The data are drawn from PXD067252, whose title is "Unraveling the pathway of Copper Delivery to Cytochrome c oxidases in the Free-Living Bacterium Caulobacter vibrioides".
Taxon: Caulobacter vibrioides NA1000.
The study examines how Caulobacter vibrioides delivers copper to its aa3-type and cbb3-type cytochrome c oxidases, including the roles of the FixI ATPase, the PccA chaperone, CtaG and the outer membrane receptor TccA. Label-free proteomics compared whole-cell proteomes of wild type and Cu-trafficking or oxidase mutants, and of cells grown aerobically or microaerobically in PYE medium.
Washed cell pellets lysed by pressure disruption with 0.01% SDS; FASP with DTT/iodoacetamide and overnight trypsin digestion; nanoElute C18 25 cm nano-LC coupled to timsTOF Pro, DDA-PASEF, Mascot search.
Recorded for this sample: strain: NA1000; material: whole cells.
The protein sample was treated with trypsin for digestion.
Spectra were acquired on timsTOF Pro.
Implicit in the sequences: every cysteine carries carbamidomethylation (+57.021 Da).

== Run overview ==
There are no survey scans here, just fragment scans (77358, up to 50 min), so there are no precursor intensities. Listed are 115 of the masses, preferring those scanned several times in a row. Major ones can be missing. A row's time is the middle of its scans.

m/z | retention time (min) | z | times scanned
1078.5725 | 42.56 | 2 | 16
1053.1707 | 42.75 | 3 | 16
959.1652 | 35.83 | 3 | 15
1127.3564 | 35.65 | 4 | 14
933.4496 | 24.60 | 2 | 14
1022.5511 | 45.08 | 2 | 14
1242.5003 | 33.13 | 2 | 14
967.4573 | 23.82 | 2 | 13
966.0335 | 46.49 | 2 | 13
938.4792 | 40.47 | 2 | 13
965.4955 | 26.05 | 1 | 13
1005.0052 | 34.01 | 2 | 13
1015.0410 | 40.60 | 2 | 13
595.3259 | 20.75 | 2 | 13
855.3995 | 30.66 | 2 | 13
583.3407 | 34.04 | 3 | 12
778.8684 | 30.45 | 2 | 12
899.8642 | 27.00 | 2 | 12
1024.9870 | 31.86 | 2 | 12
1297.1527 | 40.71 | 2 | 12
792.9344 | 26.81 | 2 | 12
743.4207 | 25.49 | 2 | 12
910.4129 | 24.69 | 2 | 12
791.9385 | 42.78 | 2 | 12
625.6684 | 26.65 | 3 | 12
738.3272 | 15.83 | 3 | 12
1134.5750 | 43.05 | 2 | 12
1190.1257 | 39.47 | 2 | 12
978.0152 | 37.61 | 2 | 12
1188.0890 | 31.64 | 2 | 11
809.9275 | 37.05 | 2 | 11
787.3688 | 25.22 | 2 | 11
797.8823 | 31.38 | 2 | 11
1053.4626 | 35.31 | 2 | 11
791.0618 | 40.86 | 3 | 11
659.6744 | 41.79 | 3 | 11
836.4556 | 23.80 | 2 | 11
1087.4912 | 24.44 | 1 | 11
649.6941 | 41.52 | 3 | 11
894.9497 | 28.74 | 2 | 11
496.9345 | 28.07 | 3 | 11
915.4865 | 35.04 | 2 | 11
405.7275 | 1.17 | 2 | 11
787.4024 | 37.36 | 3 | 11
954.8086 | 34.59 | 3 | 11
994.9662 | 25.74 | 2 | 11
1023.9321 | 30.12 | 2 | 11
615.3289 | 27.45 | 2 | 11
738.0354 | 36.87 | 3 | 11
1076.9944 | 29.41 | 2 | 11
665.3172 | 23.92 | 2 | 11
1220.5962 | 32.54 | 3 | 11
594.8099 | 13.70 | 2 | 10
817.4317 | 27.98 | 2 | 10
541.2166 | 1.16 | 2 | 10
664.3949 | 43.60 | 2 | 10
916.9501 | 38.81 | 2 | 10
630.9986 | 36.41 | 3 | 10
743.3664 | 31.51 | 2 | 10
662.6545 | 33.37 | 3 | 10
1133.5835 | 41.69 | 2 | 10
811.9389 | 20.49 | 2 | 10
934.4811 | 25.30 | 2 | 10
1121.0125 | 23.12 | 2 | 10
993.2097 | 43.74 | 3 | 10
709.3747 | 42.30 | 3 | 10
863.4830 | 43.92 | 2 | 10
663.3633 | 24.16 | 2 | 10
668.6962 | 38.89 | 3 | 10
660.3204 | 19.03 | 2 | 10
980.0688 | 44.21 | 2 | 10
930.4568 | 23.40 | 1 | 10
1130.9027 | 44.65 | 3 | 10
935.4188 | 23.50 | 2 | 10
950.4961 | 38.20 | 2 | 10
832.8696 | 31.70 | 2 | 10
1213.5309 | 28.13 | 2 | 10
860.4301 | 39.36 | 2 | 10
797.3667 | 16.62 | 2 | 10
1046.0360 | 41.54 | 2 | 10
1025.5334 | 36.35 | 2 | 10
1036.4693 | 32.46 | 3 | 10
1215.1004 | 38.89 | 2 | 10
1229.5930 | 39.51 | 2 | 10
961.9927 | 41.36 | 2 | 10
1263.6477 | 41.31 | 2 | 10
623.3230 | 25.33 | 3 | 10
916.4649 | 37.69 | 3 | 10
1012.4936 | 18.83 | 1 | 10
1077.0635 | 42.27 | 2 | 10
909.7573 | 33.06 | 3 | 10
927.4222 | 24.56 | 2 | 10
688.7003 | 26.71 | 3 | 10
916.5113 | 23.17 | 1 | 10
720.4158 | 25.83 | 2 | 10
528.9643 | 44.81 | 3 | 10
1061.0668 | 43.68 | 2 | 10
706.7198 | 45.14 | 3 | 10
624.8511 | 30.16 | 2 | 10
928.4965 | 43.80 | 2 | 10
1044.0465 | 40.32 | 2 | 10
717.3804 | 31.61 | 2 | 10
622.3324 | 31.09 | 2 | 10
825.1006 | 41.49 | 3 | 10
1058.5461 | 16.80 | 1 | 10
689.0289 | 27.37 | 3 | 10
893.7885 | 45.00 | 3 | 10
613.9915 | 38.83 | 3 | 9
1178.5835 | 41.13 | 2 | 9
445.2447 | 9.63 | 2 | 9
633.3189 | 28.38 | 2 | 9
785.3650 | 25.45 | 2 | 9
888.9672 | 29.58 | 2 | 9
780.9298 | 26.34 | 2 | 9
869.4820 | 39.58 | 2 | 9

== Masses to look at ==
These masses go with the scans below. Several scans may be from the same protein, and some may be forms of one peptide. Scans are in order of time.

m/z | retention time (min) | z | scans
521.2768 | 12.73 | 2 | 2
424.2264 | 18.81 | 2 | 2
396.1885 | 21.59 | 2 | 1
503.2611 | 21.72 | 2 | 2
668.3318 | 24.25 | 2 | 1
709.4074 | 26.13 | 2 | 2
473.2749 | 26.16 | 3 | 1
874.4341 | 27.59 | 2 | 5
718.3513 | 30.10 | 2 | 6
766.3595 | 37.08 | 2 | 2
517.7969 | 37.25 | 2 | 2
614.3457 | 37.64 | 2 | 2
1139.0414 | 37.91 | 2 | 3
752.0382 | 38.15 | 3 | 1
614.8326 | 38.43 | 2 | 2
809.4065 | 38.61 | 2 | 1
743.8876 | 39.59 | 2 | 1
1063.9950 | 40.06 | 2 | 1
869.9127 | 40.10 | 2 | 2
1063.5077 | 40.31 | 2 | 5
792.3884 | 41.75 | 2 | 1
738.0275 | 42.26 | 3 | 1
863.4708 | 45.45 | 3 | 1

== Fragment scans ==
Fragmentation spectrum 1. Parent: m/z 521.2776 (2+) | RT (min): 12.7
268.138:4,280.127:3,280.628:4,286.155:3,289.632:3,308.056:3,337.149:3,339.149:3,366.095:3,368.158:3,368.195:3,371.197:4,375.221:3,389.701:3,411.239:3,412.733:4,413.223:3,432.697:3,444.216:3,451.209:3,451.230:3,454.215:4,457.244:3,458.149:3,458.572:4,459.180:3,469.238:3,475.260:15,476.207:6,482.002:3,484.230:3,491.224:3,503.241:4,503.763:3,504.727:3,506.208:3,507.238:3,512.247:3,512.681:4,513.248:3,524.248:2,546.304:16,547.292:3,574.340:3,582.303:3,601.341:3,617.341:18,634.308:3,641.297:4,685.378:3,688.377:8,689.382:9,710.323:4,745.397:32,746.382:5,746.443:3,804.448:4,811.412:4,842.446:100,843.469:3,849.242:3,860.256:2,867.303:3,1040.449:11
Fragment assignments:
280.13	b3-NH3
286.16	y2-NH3
337.15	b4-NH3
368.20	internal PGAAA
457.24	y4-H2O
475.26	y4
546.30	y5
617.34	y6
688.38	y7
745.40	y8
842.45	y9
Hits: {"AQPGAAATAQR": "99%"}

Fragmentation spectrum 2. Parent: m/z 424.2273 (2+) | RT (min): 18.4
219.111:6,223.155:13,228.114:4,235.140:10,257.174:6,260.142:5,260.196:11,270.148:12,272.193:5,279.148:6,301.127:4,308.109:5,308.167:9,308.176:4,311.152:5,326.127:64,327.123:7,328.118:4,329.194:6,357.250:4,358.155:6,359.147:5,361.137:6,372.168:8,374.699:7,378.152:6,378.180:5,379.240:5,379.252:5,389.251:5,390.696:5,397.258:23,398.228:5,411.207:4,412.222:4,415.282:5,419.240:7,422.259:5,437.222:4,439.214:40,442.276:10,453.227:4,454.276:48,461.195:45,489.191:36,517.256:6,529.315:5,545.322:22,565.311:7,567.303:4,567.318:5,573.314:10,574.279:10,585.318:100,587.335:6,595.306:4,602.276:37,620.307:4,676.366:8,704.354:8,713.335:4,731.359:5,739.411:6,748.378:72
Fragment assignments:
235.14	a2
260.20	y2
326.13	internal MGH
374.70	y6++
397.26	y3
439.21	internal MGHL
454.28	y4
489.19	internal YMGH
585.32	y5
731.36	y6-NH3
748.38	y6
Hits: {"VYMGHLK": "99%"}

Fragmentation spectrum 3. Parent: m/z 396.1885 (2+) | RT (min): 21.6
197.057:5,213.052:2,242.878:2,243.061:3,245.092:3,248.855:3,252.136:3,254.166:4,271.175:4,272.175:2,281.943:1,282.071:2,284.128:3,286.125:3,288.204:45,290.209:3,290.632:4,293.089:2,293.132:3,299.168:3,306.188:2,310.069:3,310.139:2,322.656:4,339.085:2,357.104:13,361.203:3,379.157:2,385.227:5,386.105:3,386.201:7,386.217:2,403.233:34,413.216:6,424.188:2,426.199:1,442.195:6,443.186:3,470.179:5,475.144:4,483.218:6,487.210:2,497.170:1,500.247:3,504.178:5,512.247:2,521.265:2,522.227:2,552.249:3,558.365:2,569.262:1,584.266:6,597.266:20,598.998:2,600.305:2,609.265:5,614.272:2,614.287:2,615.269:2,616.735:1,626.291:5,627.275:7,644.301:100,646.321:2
Fragment assignments: nothing assigned
Hits: no peptide assigned

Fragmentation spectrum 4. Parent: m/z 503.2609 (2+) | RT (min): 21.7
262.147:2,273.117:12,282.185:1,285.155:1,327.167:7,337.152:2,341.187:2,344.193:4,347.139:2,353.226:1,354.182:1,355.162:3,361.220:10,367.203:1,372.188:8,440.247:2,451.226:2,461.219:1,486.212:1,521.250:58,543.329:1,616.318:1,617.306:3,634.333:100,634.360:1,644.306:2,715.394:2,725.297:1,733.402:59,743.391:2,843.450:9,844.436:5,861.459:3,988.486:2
Fragment assignments:
262.15	y2
273.12	b3
285.16	internal GQV
344.19	y3-NH3
347.14	internal CVS
355.16	b4-NH3
361.22	y3
367.20	y6++
372.19	b4
451.23	y8-NH3++
521.25	y4
616.32	y5-H2O
617.31	y5-NH3
634.33	y5
715.39	y6-H2O
733.40	y6
843.45	y7-H2O
844.44	y7-NH3
861.46	y7
Hits: {"SGQVICVSR": "99%"}

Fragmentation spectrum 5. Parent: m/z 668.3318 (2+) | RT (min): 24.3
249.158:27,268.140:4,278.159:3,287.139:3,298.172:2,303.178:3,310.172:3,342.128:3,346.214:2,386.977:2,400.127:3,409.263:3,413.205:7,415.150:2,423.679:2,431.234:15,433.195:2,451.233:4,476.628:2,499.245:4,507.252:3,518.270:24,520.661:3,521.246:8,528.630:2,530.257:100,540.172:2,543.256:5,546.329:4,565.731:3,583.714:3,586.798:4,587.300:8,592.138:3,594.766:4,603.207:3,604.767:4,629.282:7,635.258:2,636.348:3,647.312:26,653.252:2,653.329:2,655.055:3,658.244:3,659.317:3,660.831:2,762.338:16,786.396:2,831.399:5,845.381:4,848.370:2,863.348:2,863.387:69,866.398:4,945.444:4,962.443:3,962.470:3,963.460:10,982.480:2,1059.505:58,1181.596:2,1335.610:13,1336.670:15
Fragment assignments:
249.16	a2
303.18	y2
346.21	a3
413.21	internal PVTD
423.68	y8-NH3++
431.23	y4
518.27	y5
521.25	y10-H2O++
530.26	y10++
586.80	y11++
629.28	internal PVTDES
647.31	y6
659.32	precursor-H2O++
762.34	y7
845.38	y8-H2O
863.39	y8
962.44	b9
1059.51	y10
Hits: {"YLPVTDESGAQR": "99%"}

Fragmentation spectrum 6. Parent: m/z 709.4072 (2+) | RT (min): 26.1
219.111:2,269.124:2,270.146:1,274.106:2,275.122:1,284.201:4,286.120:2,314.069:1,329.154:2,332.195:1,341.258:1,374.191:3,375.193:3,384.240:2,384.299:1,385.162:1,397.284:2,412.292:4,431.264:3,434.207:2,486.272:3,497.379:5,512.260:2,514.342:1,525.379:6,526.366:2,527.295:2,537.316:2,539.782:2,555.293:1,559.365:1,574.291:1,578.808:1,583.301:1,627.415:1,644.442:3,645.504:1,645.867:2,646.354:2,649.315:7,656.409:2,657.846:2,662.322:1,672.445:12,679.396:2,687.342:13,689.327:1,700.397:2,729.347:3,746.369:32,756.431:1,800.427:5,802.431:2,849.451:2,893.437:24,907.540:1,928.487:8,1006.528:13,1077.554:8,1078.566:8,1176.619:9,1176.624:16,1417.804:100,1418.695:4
Fragment assignments:
332.20	internal ALF
341.26	b3
375.19	y3
384.30	a4
397.28	internal IVAL
412.29	b4
431.26	internal VALF
497.38	a5
512.26	y4
525.38	b5
649.32	y5
672.45	b6
700.40	precursor-H2O++
729.35	y6-NH3
746.37	y6
893.44	y7
1006.53	y8
1077.55	y9
1078.57	y9 M+1
1176.62	y10
1417.80	precursor
Hits: {"KIVALFPHHAER": "99%"}

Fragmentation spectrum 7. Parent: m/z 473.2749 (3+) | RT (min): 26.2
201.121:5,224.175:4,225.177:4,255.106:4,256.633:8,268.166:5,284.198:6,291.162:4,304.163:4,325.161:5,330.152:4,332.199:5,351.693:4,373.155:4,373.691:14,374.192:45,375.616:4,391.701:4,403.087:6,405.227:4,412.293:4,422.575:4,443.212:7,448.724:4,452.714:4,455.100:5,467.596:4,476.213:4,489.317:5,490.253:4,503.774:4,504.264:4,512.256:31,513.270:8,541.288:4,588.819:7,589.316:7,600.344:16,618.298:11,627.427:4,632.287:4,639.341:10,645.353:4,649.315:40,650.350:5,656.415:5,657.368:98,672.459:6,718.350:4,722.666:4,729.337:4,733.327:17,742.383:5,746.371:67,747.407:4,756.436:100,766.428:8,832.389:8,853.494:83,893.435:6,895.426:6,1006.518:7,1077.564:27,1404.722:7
The same neutral mass as scan 6, in a different charge state and at about the same time. Shared peaks include scan 6's b4, y4, y5, y6, y7, y8 and y9.
Fragment assignments:
224.18	b2-H2O
256.63	y4++
284.20	internal IVA
304.16	y2
325.16	y5++
332.20	internal ALF
373.69	y6++
412.29	b4
443.21	internal PHHA
467.60	precursor-NH3+++
503.77	y8++
512.26	y4
588.82	y10++
589.32	y10++ M+1
632.29	y5-NH3
645.35	y11++
649.32	y5
729.34	y6-NH3
746.37	y6
893.44	y7
1006.52	y8
1077.56	y9
Hits: {"KIVALFPHHAER": "99%"}

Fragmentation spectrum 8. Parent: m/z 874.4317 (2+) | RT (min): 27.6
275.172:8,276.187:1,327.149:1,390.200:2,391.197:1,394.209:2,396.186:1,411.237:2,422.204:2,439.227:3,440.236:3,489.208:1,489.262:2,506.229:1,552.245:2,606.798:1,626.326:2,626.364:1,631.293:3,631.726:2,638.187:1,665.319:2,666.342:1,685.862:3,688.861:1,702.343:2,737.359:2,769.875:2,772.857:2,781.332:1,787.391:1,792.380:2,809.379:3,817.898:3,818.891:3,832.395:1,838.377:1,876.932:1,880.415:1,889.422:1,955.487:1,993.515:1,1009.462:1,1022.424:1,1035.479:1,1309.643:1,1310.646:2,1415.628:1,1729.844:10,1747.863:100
Fragment assignments:
275.17	y3
390.20	y4
411.24	a5
422.20	b5-NH3
439.23	b5
489.26	y5
606.80	y11++
626.33	y6
665.32	b7
737.36	b14++
772.86	b15++
792.38	b16-H2O++
809.38	y16-NH3++
817.90	y16++
880.42	b9
955.49	y9
993.52	b10
1309.64	y12
1747.86	precursor
Hits: {"LPGGNPEQSIEHVDAGK": "99%"}

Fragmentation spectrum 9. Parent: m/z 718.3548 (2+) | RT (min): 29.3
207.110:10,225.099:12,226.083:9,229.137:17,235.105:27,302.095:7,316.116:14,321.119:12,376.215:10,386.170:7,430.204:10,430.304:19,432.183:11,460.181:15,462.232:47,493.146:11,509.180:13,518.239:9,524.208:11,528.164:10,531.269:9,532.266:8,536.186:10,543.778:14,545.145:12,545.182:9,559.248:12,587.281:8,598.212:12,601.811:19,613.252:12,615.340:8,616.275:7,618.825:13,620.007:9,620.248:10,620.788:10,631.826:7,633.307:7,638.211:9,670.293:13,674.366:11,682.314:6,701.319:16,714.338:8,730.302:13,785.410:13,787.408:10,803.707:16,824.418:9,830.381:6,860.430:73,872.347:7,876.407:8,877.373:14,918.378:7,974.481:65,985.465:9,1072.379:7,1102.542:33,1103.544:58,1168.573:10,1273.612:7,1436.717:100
Fragment assignments:
207.11	a2
235.11	b2
316.12	internal DEA
430.30	y4
462.23	b4
559.25	b5-NH3
616.28	b6-NH3
633.31	b6
674.37	y6
785.41	y7-H2O
860.43	y8
877.37	b8
974.48	y9
1102.54	y10
Hits: {"SFVQNGEDEAIVK": "99%"}

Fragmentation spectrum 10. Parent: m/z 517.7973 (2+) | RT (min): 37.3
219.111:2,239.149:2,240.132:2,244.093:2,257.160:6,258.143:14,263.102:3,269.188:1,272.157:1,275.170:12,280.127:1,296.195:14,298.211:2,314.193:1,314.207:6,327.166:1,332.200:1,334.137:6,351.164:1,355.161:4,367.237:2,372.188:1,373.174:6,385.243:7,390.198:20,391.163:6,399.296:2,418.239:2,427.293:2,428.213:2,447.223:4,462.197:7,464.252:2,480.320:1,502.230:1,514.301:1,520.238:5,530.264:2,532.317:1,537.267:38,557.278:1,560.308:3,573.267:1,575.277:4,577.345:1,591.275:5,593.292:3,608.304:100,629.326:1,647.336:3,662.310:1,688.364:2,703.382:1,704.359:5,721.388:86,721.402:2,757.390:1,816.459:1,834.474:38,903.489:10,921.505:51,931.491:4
Fragment assignments:
219.11	internal AF
244.09	internal DQ
257.16	y2-H2O
258.14	y2-NH3
263.10	internal FD
275.17	y2
296.20	b3-H2O
298.21	internal IIA
314.21	b3
334.14	internal AFD
372.19	y3-H2O
373.17	y3-NH3
385.24	internal SIIA
390.20	y3
391.16	internal FDQ
399.30	a4
427.29	b4
447.22	internal IAFD
462.20	internal AFDQ
480.32	b5-H2O
520.24	y4-NH3
537.27	y4
591.28	y5-NH3
608.30	y5
703.38	y6-H2O
704.36	y6-NH3
721.39	y6
816.46	y7-H2O
834.47	y7
903.49	y8-H2O
921.51	y8
Hits: {"ISIIAFDQK": "99%"}

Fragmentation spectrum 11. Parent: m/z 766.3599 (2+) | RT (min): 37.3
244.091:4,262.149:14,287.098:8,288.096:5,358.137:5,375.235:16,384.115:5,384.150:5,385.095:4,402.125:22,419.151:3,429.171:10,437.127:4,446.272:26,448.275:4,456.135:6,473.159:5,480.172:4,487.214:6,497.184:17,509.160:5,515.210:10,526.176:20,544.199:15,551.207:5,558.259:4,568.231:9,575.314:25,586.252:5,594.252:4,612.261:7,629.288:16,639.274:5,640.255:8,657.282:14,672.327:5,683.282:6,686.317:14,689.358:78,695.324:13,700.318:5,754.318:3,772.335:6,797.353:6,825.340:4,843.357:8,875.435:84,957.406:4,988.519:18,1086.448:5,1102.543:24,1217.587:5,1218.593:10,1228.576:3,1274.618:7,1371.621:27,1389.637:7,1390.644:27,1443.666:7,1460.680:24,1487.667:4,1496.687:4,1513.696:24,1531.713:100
Fragment assignments:
244.09	internal NE
262.15	y2
287.10	internal N(deam)GN
358.14	internal AN(deam)GN
375.24	y3
402.13	internal N(deam)GND
429.17	b5
446.27	y4
544.20	b6
575.31	y5
629.29	a7
639.27	b7-H2O
640.26	b7-NH3
657.28	b7
672.33	y6-NH3
686.32	y12-H2O++
689.36	y6
695.32	y12++
843.36	b8
875.44	y7
957.41	b9
988.52	y8
1086.45	b10
1217.59	y10
1274.62	y11
1371.62	y12-H2O
1389.64	y12
1460.68	y13
1531.71	precursor
Hits: {"AAN(deam)GNDLWNEALSR": "98%"}

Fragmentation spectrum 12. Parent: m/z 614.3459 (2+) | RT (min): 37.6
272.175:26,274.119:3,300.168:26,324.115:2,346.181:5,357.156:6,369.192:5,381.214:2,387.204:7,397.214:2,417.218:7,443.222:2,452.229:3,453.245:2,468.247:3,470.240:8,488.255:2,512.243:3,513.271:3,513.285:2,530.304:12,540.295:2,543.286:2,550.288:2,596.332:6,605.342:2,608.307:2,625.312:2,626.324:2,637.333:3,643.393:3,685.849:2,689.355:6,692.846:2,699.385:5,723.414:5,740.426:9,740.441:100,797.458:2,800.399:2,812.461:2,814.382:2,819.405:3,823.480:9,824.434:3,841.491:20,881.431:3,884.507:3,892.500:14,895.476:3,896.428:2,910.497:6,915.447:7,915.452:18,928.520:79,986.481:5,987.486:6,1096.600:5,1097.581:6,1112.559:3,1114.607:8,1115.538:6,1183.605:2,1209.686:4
Fragment assignments:
272.18	a2
274.12	internal WS
300.17	b2
346.18	y3
369.19	b3-H2O
387.20	b3
417.22	y4
470.24	b4-H2O
488.26	b4
513.27	y5-NH3
530.30	y5
605.34	precursor-H2O++
643.39	y6
723.41	y7-NH3
740.44	y7
823.48	y8-H2O
841.49	y8
910.50	y9-H2O
928.52	y9
1096.60	y10-H2O
1097.58	y10-NH3
1114.61	y10
Hits: {"LWSTPILANGR": "99%"}

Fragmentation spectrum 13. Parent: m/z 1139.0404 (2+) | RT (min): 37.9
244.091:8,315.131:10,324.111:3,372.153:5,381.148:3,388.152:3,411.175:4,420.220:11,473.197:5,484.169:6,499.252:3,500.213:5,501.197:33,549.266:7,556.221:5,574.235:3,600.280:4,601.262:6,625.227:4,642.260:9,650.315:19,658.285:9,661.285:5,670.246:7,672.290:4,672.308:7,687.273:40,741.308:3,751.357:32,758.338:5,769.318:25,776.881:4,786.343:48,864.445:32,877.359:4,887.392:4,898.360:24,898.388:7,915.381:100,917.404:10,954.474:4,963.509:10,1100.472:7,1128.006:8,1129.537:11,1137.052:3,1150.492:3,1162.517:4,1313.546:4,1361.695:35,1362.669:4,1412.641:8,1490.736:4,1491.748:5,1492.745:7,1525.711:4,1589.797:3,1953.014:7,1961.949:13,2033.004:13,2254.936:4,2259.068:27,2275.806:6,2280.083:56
Fragment assignments: nothing assigned
Hits: unassigned
Part of the spectrum fits: NEAGEWVEPSDVVITTEGSTR, charge 2, m/z 1138.54; its peaks: b2 244.09, b3 315.13, b4 372.15, y4 420.22, b5 501.20, y5 549.27, y6 650.32, b6 687.27, y7 751.36, b7 786.34, y8 864.45, b8 915.38, y9 963.51, y13 1361.70, b13 1412.64, y14 1490.74, b14 1525.71, y15 1589.80, y18 1961.95

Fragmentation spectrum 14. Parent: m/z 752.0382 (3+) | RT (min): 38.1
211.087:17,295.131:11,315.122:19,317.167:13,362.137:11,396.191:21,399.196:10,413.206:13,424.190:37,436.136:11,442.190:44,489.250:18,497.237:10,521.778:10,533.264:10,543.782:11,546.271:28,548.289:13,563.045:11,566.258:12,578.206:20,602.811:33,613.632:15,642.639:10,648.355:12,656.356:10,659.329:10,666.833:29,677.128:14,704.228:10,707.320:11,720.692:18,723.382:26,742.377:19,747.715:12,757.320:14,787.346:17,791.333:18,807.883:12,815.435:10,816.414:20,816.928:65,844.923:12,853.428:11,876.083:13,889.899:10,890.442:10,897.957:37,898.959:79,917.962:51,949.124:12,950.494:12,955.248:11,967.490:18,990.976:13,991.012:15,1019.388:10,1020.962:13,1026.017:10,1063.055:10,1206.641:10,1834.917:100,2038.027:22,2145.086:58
Fragment assignments:
442.19	b5-H2O
602.81	y11++
666.83	y12++
723.38	y13++
791.33	b7-H2O
816.41	y14++
897.96	y15++
991.01	y17++
2038.03	y18
Hits: {"ESGSVYWIQDLNDSANLSKK": "90%"}

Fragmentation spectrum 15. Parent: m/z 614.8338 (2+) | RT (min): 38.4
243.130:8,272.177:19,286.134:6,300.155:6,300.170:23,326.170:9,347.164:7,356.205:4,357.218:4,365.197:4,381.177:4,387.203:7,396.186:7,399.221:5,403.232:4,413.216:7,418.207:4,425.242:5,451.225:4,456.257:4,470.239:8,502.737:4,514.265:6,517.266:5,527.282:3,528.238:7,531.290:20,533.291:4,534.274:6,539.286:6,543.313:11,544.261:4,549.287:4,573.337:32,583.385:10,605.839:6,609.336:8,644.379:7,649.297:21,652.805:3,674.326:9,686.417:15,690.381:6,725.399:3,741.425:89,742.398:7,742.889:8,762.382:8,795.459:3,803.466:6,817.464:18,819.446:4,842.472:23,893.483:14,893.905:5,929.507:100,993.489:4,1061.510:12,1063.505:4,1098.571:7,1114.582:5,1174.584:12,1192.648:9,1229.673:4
Compared with scan 12, this peptide measures about 0.98 Da heavier. Shared peaks include scan 12's b2 and b3. Shifted by that mass: scan 12's y3 to 347.16, y5 to 531.29, y6 to 644.38, y7 to 741.43, y8 to 842.47.
Fragment assignments:
272.18	a2
300.16	internal LAN(deam)
300.17	b2
347.16	y3
387.20	b3
399.22	internal STPI
418.21	y4
456.26	y9-H2O++
470.24	b4-H2O
514.27	y5-NH3
531.29	y5
549.29	y10-H2O++
605.84	precursor-H2O++
644.38	y6
741.43	y7
842.47	y8
929.51	y9
1098.57	y10-NH3
Hits: {"LWSTPILAN(deam)GR": "85%"}

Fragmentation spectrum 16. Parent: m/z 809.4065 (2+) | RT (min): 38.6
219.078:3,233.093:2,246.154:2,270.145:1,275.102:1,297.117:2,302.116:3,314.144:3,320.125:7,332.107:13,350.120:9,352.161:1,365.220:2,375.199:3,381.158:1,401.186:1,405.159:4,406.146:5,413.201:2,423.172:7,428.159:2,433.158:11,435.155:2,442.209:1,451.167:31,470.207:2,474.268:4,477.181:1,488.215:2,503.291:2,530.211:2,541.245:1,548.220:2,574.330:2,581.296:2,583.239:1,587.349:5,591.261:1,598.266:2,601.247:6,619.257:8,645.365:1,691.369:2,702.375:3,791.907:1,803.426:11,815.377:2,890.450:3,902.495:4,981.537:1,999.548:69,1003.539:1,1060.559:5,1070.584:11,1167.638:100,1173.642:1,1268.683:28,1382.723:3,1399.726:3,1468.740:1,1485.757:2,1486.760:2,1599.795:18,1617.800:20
Fragment assignments:
246.15	y2
297.12	b3-NH3
314.14	b3
428.16	b4-NH3
503.29	y5
541.25	b5-NH3
574.33	y6
598.27	b6-NH3
645.37	y7
890.45	y9
1003.54	y10
1060.56	y11
1173.64	y12
Hits: {"QGQMLGLNMAAGSLAR": "90%"}

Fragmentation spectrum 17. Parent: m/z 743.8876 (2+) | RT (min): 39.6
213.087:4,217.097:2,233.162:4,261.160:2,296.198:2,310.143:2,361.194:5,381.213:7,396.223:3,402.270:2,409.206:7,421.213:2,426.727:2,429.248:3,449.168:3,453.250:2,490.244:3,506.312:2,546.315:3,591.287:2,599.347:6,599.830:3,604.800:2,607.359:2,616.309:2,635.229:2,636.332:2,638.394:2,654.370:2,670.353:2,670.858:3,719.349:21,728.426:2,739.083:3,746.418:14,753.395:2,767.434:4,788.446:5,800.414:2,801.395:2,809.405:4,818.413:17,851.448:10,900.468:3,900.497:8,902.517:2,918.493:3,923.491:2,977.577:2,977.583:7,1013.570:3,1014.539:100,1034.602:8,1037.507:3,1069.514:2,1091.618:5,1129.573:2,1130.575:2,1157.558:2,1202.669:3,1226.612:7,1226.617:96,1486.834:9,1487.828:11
Fragment assignments:
213.09	internal PD
233.16	a2
261.16	b2
296.20	internal PVV
361.19	y2
409.21	internal PDPV
490.24	y3
591.29	y4
604.80	y10-H2O++
636.33	internal PDPVVQ
670.35	y11++
670.86	y11++ M+1
719.35	y5
800.41	y6-H2O
801.40	y6-NH3
818.41	y6
900.47	y7-NH3
1014.54	y8
1129.57	y9
1130.58	y9 M+1
1226.62	y10
Hits: {"FLPDPVVQTEWR": "99%"}

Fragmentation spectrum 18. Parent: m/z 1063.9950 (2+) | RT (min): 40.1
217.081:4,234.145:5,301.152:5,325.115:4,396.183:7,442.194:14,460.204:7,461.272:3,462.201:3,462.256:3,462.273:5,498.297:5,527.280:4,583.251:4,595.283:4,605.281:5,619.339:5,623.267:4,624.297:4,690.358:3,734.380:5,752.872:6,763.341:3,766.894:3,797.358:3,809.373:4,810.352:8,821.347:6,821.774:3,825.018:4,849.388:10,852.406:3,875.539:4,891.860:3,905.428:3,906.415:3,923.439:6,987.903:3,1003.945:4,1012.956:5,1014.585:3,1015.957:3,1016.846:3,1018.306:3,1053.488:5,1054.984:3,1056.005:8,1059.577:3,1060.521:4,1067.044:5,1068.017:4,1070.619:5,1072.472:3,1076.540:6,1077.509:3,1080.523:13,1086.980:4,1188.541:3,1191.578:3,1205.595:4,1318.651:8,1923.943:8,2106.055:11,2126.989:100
Fragment assignments:
217.08	b2
234.15	y2
442.19	b5-H2O
460.20	b5
461.27	y4
619.34	y6
623.27	b6
752.87	y13++
849.39	y8
1054.98	precursor-H2O++
1077.51	y10
1188.54	y11-NH3
1318.65	y12
2126.99	precursor
Hits: {"ESGSVYWIQDLN(deam)DSANLSK": "98%"}

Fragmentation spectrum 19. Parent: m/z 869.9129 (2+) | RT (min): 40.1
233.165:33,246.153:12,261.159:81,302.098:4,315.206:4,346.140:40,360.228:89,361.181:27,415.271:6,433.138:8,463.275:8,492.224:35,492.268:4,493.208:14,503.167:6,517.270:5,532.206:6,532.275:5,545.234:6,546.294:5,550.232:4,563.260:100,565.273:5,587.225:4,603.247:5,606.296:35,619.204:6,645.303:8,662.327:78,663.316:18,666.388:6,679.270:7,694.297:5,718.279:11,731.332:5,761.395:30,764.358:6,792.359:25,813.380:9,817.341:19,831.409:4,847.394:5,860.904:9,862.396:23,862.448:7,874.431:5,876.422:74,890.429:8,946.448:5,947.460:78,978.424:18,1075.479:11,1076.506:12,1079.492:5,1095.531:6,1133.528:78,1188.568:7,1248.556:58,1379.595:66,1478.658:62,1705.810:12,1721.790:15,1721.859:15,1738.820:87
Fragment assignments:
233.17	a2
246.15	y2
261.16	b2
302.10	internal DGE
346.14	internal VMD
360.23	b3
361.18	y3
433.14	internal MDGE
492.22	y4
493.21	internal FVMD
563.26	y5
606.30	b5
645.30	b6-H2O
662.33	y6
663.32	b6
761.40	y7
792.36	b7
860.90	precursor-H2O++
876.42	y8
947.46	y9
978.42	b9
1076.51	y10
1133.53	y11
1248.56	y12
1379.60	y13
1478.66	y14
1738.82	precursor
Hits: {"IFVMDGEADVVAMDAR": "99%"}

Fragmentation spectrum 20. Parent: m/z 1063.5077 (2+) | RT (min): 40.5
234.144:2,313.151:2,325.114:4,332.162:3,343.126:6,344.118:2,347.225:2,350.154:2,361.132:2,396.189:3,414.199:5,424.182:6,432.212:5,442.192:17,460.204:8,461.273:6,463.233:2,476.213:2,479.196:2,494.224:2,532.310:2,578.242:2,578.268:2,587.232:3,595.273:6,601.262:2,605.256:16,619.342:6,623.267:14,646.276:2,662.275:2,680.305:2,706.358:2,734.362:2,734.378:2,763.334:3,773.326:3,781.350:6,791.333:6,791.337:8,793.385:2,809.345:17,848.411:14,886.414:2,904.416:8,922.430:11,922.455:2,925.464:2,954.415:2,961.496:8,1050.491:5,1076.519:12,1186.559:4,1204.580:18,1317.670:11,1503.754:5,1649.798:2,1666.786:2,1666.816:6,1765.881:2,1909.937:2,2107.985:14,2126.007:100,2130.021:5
Compared with scan 18, this peptide measures about 0.97 Da lighter. Recurring here: scan 18's b5, b6, y2, y4 and y6. Shifted by that mass: that scan's y8 to 848.41, y10 to 1076.52, y12 to 1317.67.
Fragment assignments:
234.14	y2
343.13	b4-H2O
347.23	y3
361.13	b4
432.21	a5
442.19	b5-H2O
460.20	b5
461.27	y4
463.23	internal YWI
532.31	y5
595.27	a6
605.26	b6-H2O
619.34	y6
623.27	b6
734.36	y7
781.35	a7
791.34	b7-H2O
809.35	b7
848.41	y8
904.42	b8-H2O
922.43	b8
961.50	y9
1050.49	b9
1076.52	y10
1186.56	y11-H2O
1204.58	y11
1317.67	y12
1503.75	y13
1649.80	y14-NH3
1666.82	y14
1765.88	y15
1909.94	y17
2126.01	precursor
Hits: {"ESGSVYWIQDLNDSANLSK": "99%"}

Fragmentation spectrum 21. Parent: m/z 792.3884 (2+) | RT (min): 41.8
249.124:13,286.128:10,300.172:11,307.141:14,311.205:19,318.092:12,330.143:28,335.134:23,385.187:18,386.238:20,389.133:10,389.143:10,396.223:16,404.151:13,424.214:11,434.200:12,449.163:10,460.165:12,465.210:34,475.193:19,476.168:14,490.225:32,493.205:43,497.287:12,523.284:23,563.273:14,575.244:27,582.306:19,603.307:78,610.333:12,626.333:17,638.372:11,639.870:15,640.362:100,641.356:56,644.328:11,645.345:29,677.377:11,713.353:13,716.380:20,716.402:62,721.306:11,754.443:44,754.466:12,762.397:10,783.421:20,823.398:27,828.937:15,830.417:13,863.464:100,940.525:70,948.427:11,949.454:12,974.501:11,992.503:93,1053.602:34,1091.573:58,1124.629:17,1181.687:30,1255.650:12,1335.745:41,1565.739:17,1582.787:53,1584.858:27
Fragment assignments:
330.14	b4
335.13	internal GNY
434.20	internal GNYV
465.21	a5
475.19	b5-H2O
490.23	y4
493.21	b5
575.24	b6-NH3
603.31	y5
713.35	y12++
716.40	y6
721.31	b7
863.46	y7
974.50	y8-H2O
992.50	y8
1091.57	y9
Hits: {"SAGNYVEFILADER": "99%"}
Further peaks fit a co-eluting peptide: TFGPGAIWIPASPAAK, charge 2, m/z 792.43; its peaks: b2 249.12, y4 386.24, y8 754.44, b8 830.42, y9 940.53, y10 1053.60, y14 1335.75

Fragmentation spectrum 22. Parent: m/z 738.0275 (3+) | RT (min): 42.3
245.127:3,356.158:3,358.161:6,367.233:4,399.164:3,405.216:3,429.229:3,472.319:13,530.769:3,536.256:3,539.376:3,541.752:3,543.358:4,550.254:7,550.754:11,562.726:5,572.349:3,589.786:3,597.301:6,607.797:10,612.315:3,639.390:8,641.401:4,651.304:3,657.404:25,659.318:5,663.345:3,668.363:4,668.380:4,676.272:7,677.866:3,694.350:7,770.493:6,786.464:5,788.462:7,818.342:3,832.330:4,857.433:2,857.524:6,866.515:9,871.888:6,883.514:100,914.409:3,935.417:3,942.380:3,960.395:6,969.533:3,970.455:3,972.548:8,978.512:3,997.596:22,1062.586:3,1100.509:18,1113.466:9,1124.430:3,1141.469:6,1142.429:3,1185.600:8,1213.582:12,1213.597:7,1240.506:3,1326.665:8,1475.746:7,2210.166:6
Fragment assignments:
472.32	y4
543.36	y5
562.73	b9-NH3++
657.40	y6
676.27	b5
770.49	y7
832.33	b7-H2O
857.52	y8
960.40	b8-H2O
972.55	y9
1113.47	a9
1124.43	b9-NH3
1141.47	b9
1240.51	b10
Hits: {"EFFDHSSQYVDSLNAIIAR": "90%"}
Further peaks fit a co-eluting peptide: GGASTERPVDELLPFTLIHR, charge 3, m/z 736.73; its peaks: y5 639.39, y6 786.46, y7 883.51, b10 970.46

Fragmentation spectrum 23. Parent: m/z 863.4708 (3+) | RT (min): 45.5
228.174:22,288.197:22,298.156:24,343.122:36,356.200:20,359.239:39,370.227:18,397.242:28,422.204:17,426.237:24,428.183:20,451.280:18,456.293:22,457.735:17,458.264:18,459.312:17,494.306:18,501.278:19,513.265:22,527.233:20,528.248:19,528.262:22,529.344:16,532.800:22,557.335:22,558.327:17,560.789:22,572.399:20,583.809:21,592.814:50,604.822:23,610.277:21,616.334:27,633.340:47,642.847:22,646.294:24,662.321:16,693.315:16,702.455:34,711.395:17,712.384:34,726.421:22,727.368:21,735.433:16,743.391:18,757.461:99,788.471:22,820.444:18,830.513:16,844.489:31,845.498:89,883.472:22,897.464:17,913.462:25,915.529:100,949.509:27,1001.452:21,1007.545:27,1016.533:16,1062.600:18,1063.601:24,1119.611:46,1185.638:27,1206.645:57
Fragment assignments:
359.24	y3
370.23	y7-H2O++
458.26	y9++
557.34	b6
757.46	y7
844.49	y8
915.53	y9
1007.55	y21-H2O++
1016.53	y21++
1062.60	y10
1063.60	y10 M+1
1119.61	y11
1206.65	y12
Hits: {"ILAASTPAVSGDTVVSGFASGELVALR": "90%"}

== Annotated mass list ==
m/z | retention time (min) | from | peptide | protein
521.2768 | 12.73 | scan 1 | AQPGAAATAQR | Uroporphyrinogen-III synthase (A0A0H3C5V8)
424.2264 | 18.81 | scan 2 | VYMGHLK | Glucosyltransferase (A0A0H3C602)
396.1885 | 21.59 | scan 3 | not assigned | -
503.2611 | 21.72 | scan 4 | SGQVICVSR | bamB
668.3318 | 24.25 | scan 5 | YLPVTDESGAQR | PAS-family GGDEF/EAL protein (A0A0H3C5D0)
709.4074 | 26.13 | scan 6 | KIVALFPHHAER | PerM-family permease (A0A0H3C5X4)
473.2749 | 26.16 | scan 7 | KIVALFPHHAER | PerM-family permease (A0A0H3C5X4)
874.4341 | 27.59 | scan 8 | LPGGNPEQSIEHVDAGK | bamB
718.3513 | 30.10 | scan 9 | SFVQNGEDEAIVK | PAS-family GGDEF/EAL protein (A0A0H3C5D0)
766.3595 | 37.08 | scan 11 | AAN(deam)GNDLWNEALSR | bamB
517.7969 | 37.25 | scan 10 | ISIIAFDQK | bamB
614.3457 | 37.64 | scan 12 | LWSTPILANGR | bamB
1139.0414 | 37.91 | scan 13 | not assigned | -
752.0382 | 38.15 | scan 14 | ESGSVYWIQDLNDSANLSKK | bamB
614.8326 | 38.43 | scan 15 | LWSTPILAN(deam)GR | bamB
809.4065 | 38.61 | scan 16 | QGQMLGLNMAAGSLAR | Tetracycline resistance protein (A0A0H3C5J3)
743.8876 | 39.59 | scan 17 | FLPDPVVQTEWR | bamB
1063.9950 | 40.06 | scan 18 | ESGSVYWIQDLN(deam)DSANLSK | bamB
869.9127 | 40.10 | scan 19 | IFVMDGEADVVAMDAR | bamB
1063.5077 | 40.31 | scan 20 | ESGSVYWIQDLNDSANLSK | bamB
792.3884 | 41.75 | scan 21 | SAGNYVEFILADER | DNA-binding response regulator (A0A290MRV5)
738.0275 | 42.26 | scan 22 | EFFDHSSQYVDSLNAIIAR | PerM-family permease (A0A0H3C5X4)
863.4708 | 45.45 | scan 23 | ILAASTPAVSGDTVVSGFASGELVALR | bamB

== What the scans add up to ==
- Scans 4, 8, 10, 11, 12, 14, 15, 17, 18, 19, 20 and 23: 10 peptides of Beta-barrel assembly machine (BAM) protein BamB (bamB, A0A0H3C8T6). These scans cover residues 51-59, 72-100, 131-146, 265-305, 373-401 and 412-422 of its 476 residues.
- Scans 5 and 9: 2 peptides of PAS-family GGDEF/EAL protein (CCNA_00692, A0A0H3C5D0). These scans cover residues 98-109 and 624-636 of its 694 residues.
- Scans 6, 7 and 22: 2 peptides of PerM-family permease (CCNA_00087, A0A0H3C5X4). These scans cover residues 91-109 and 176-187 of its 369 residues.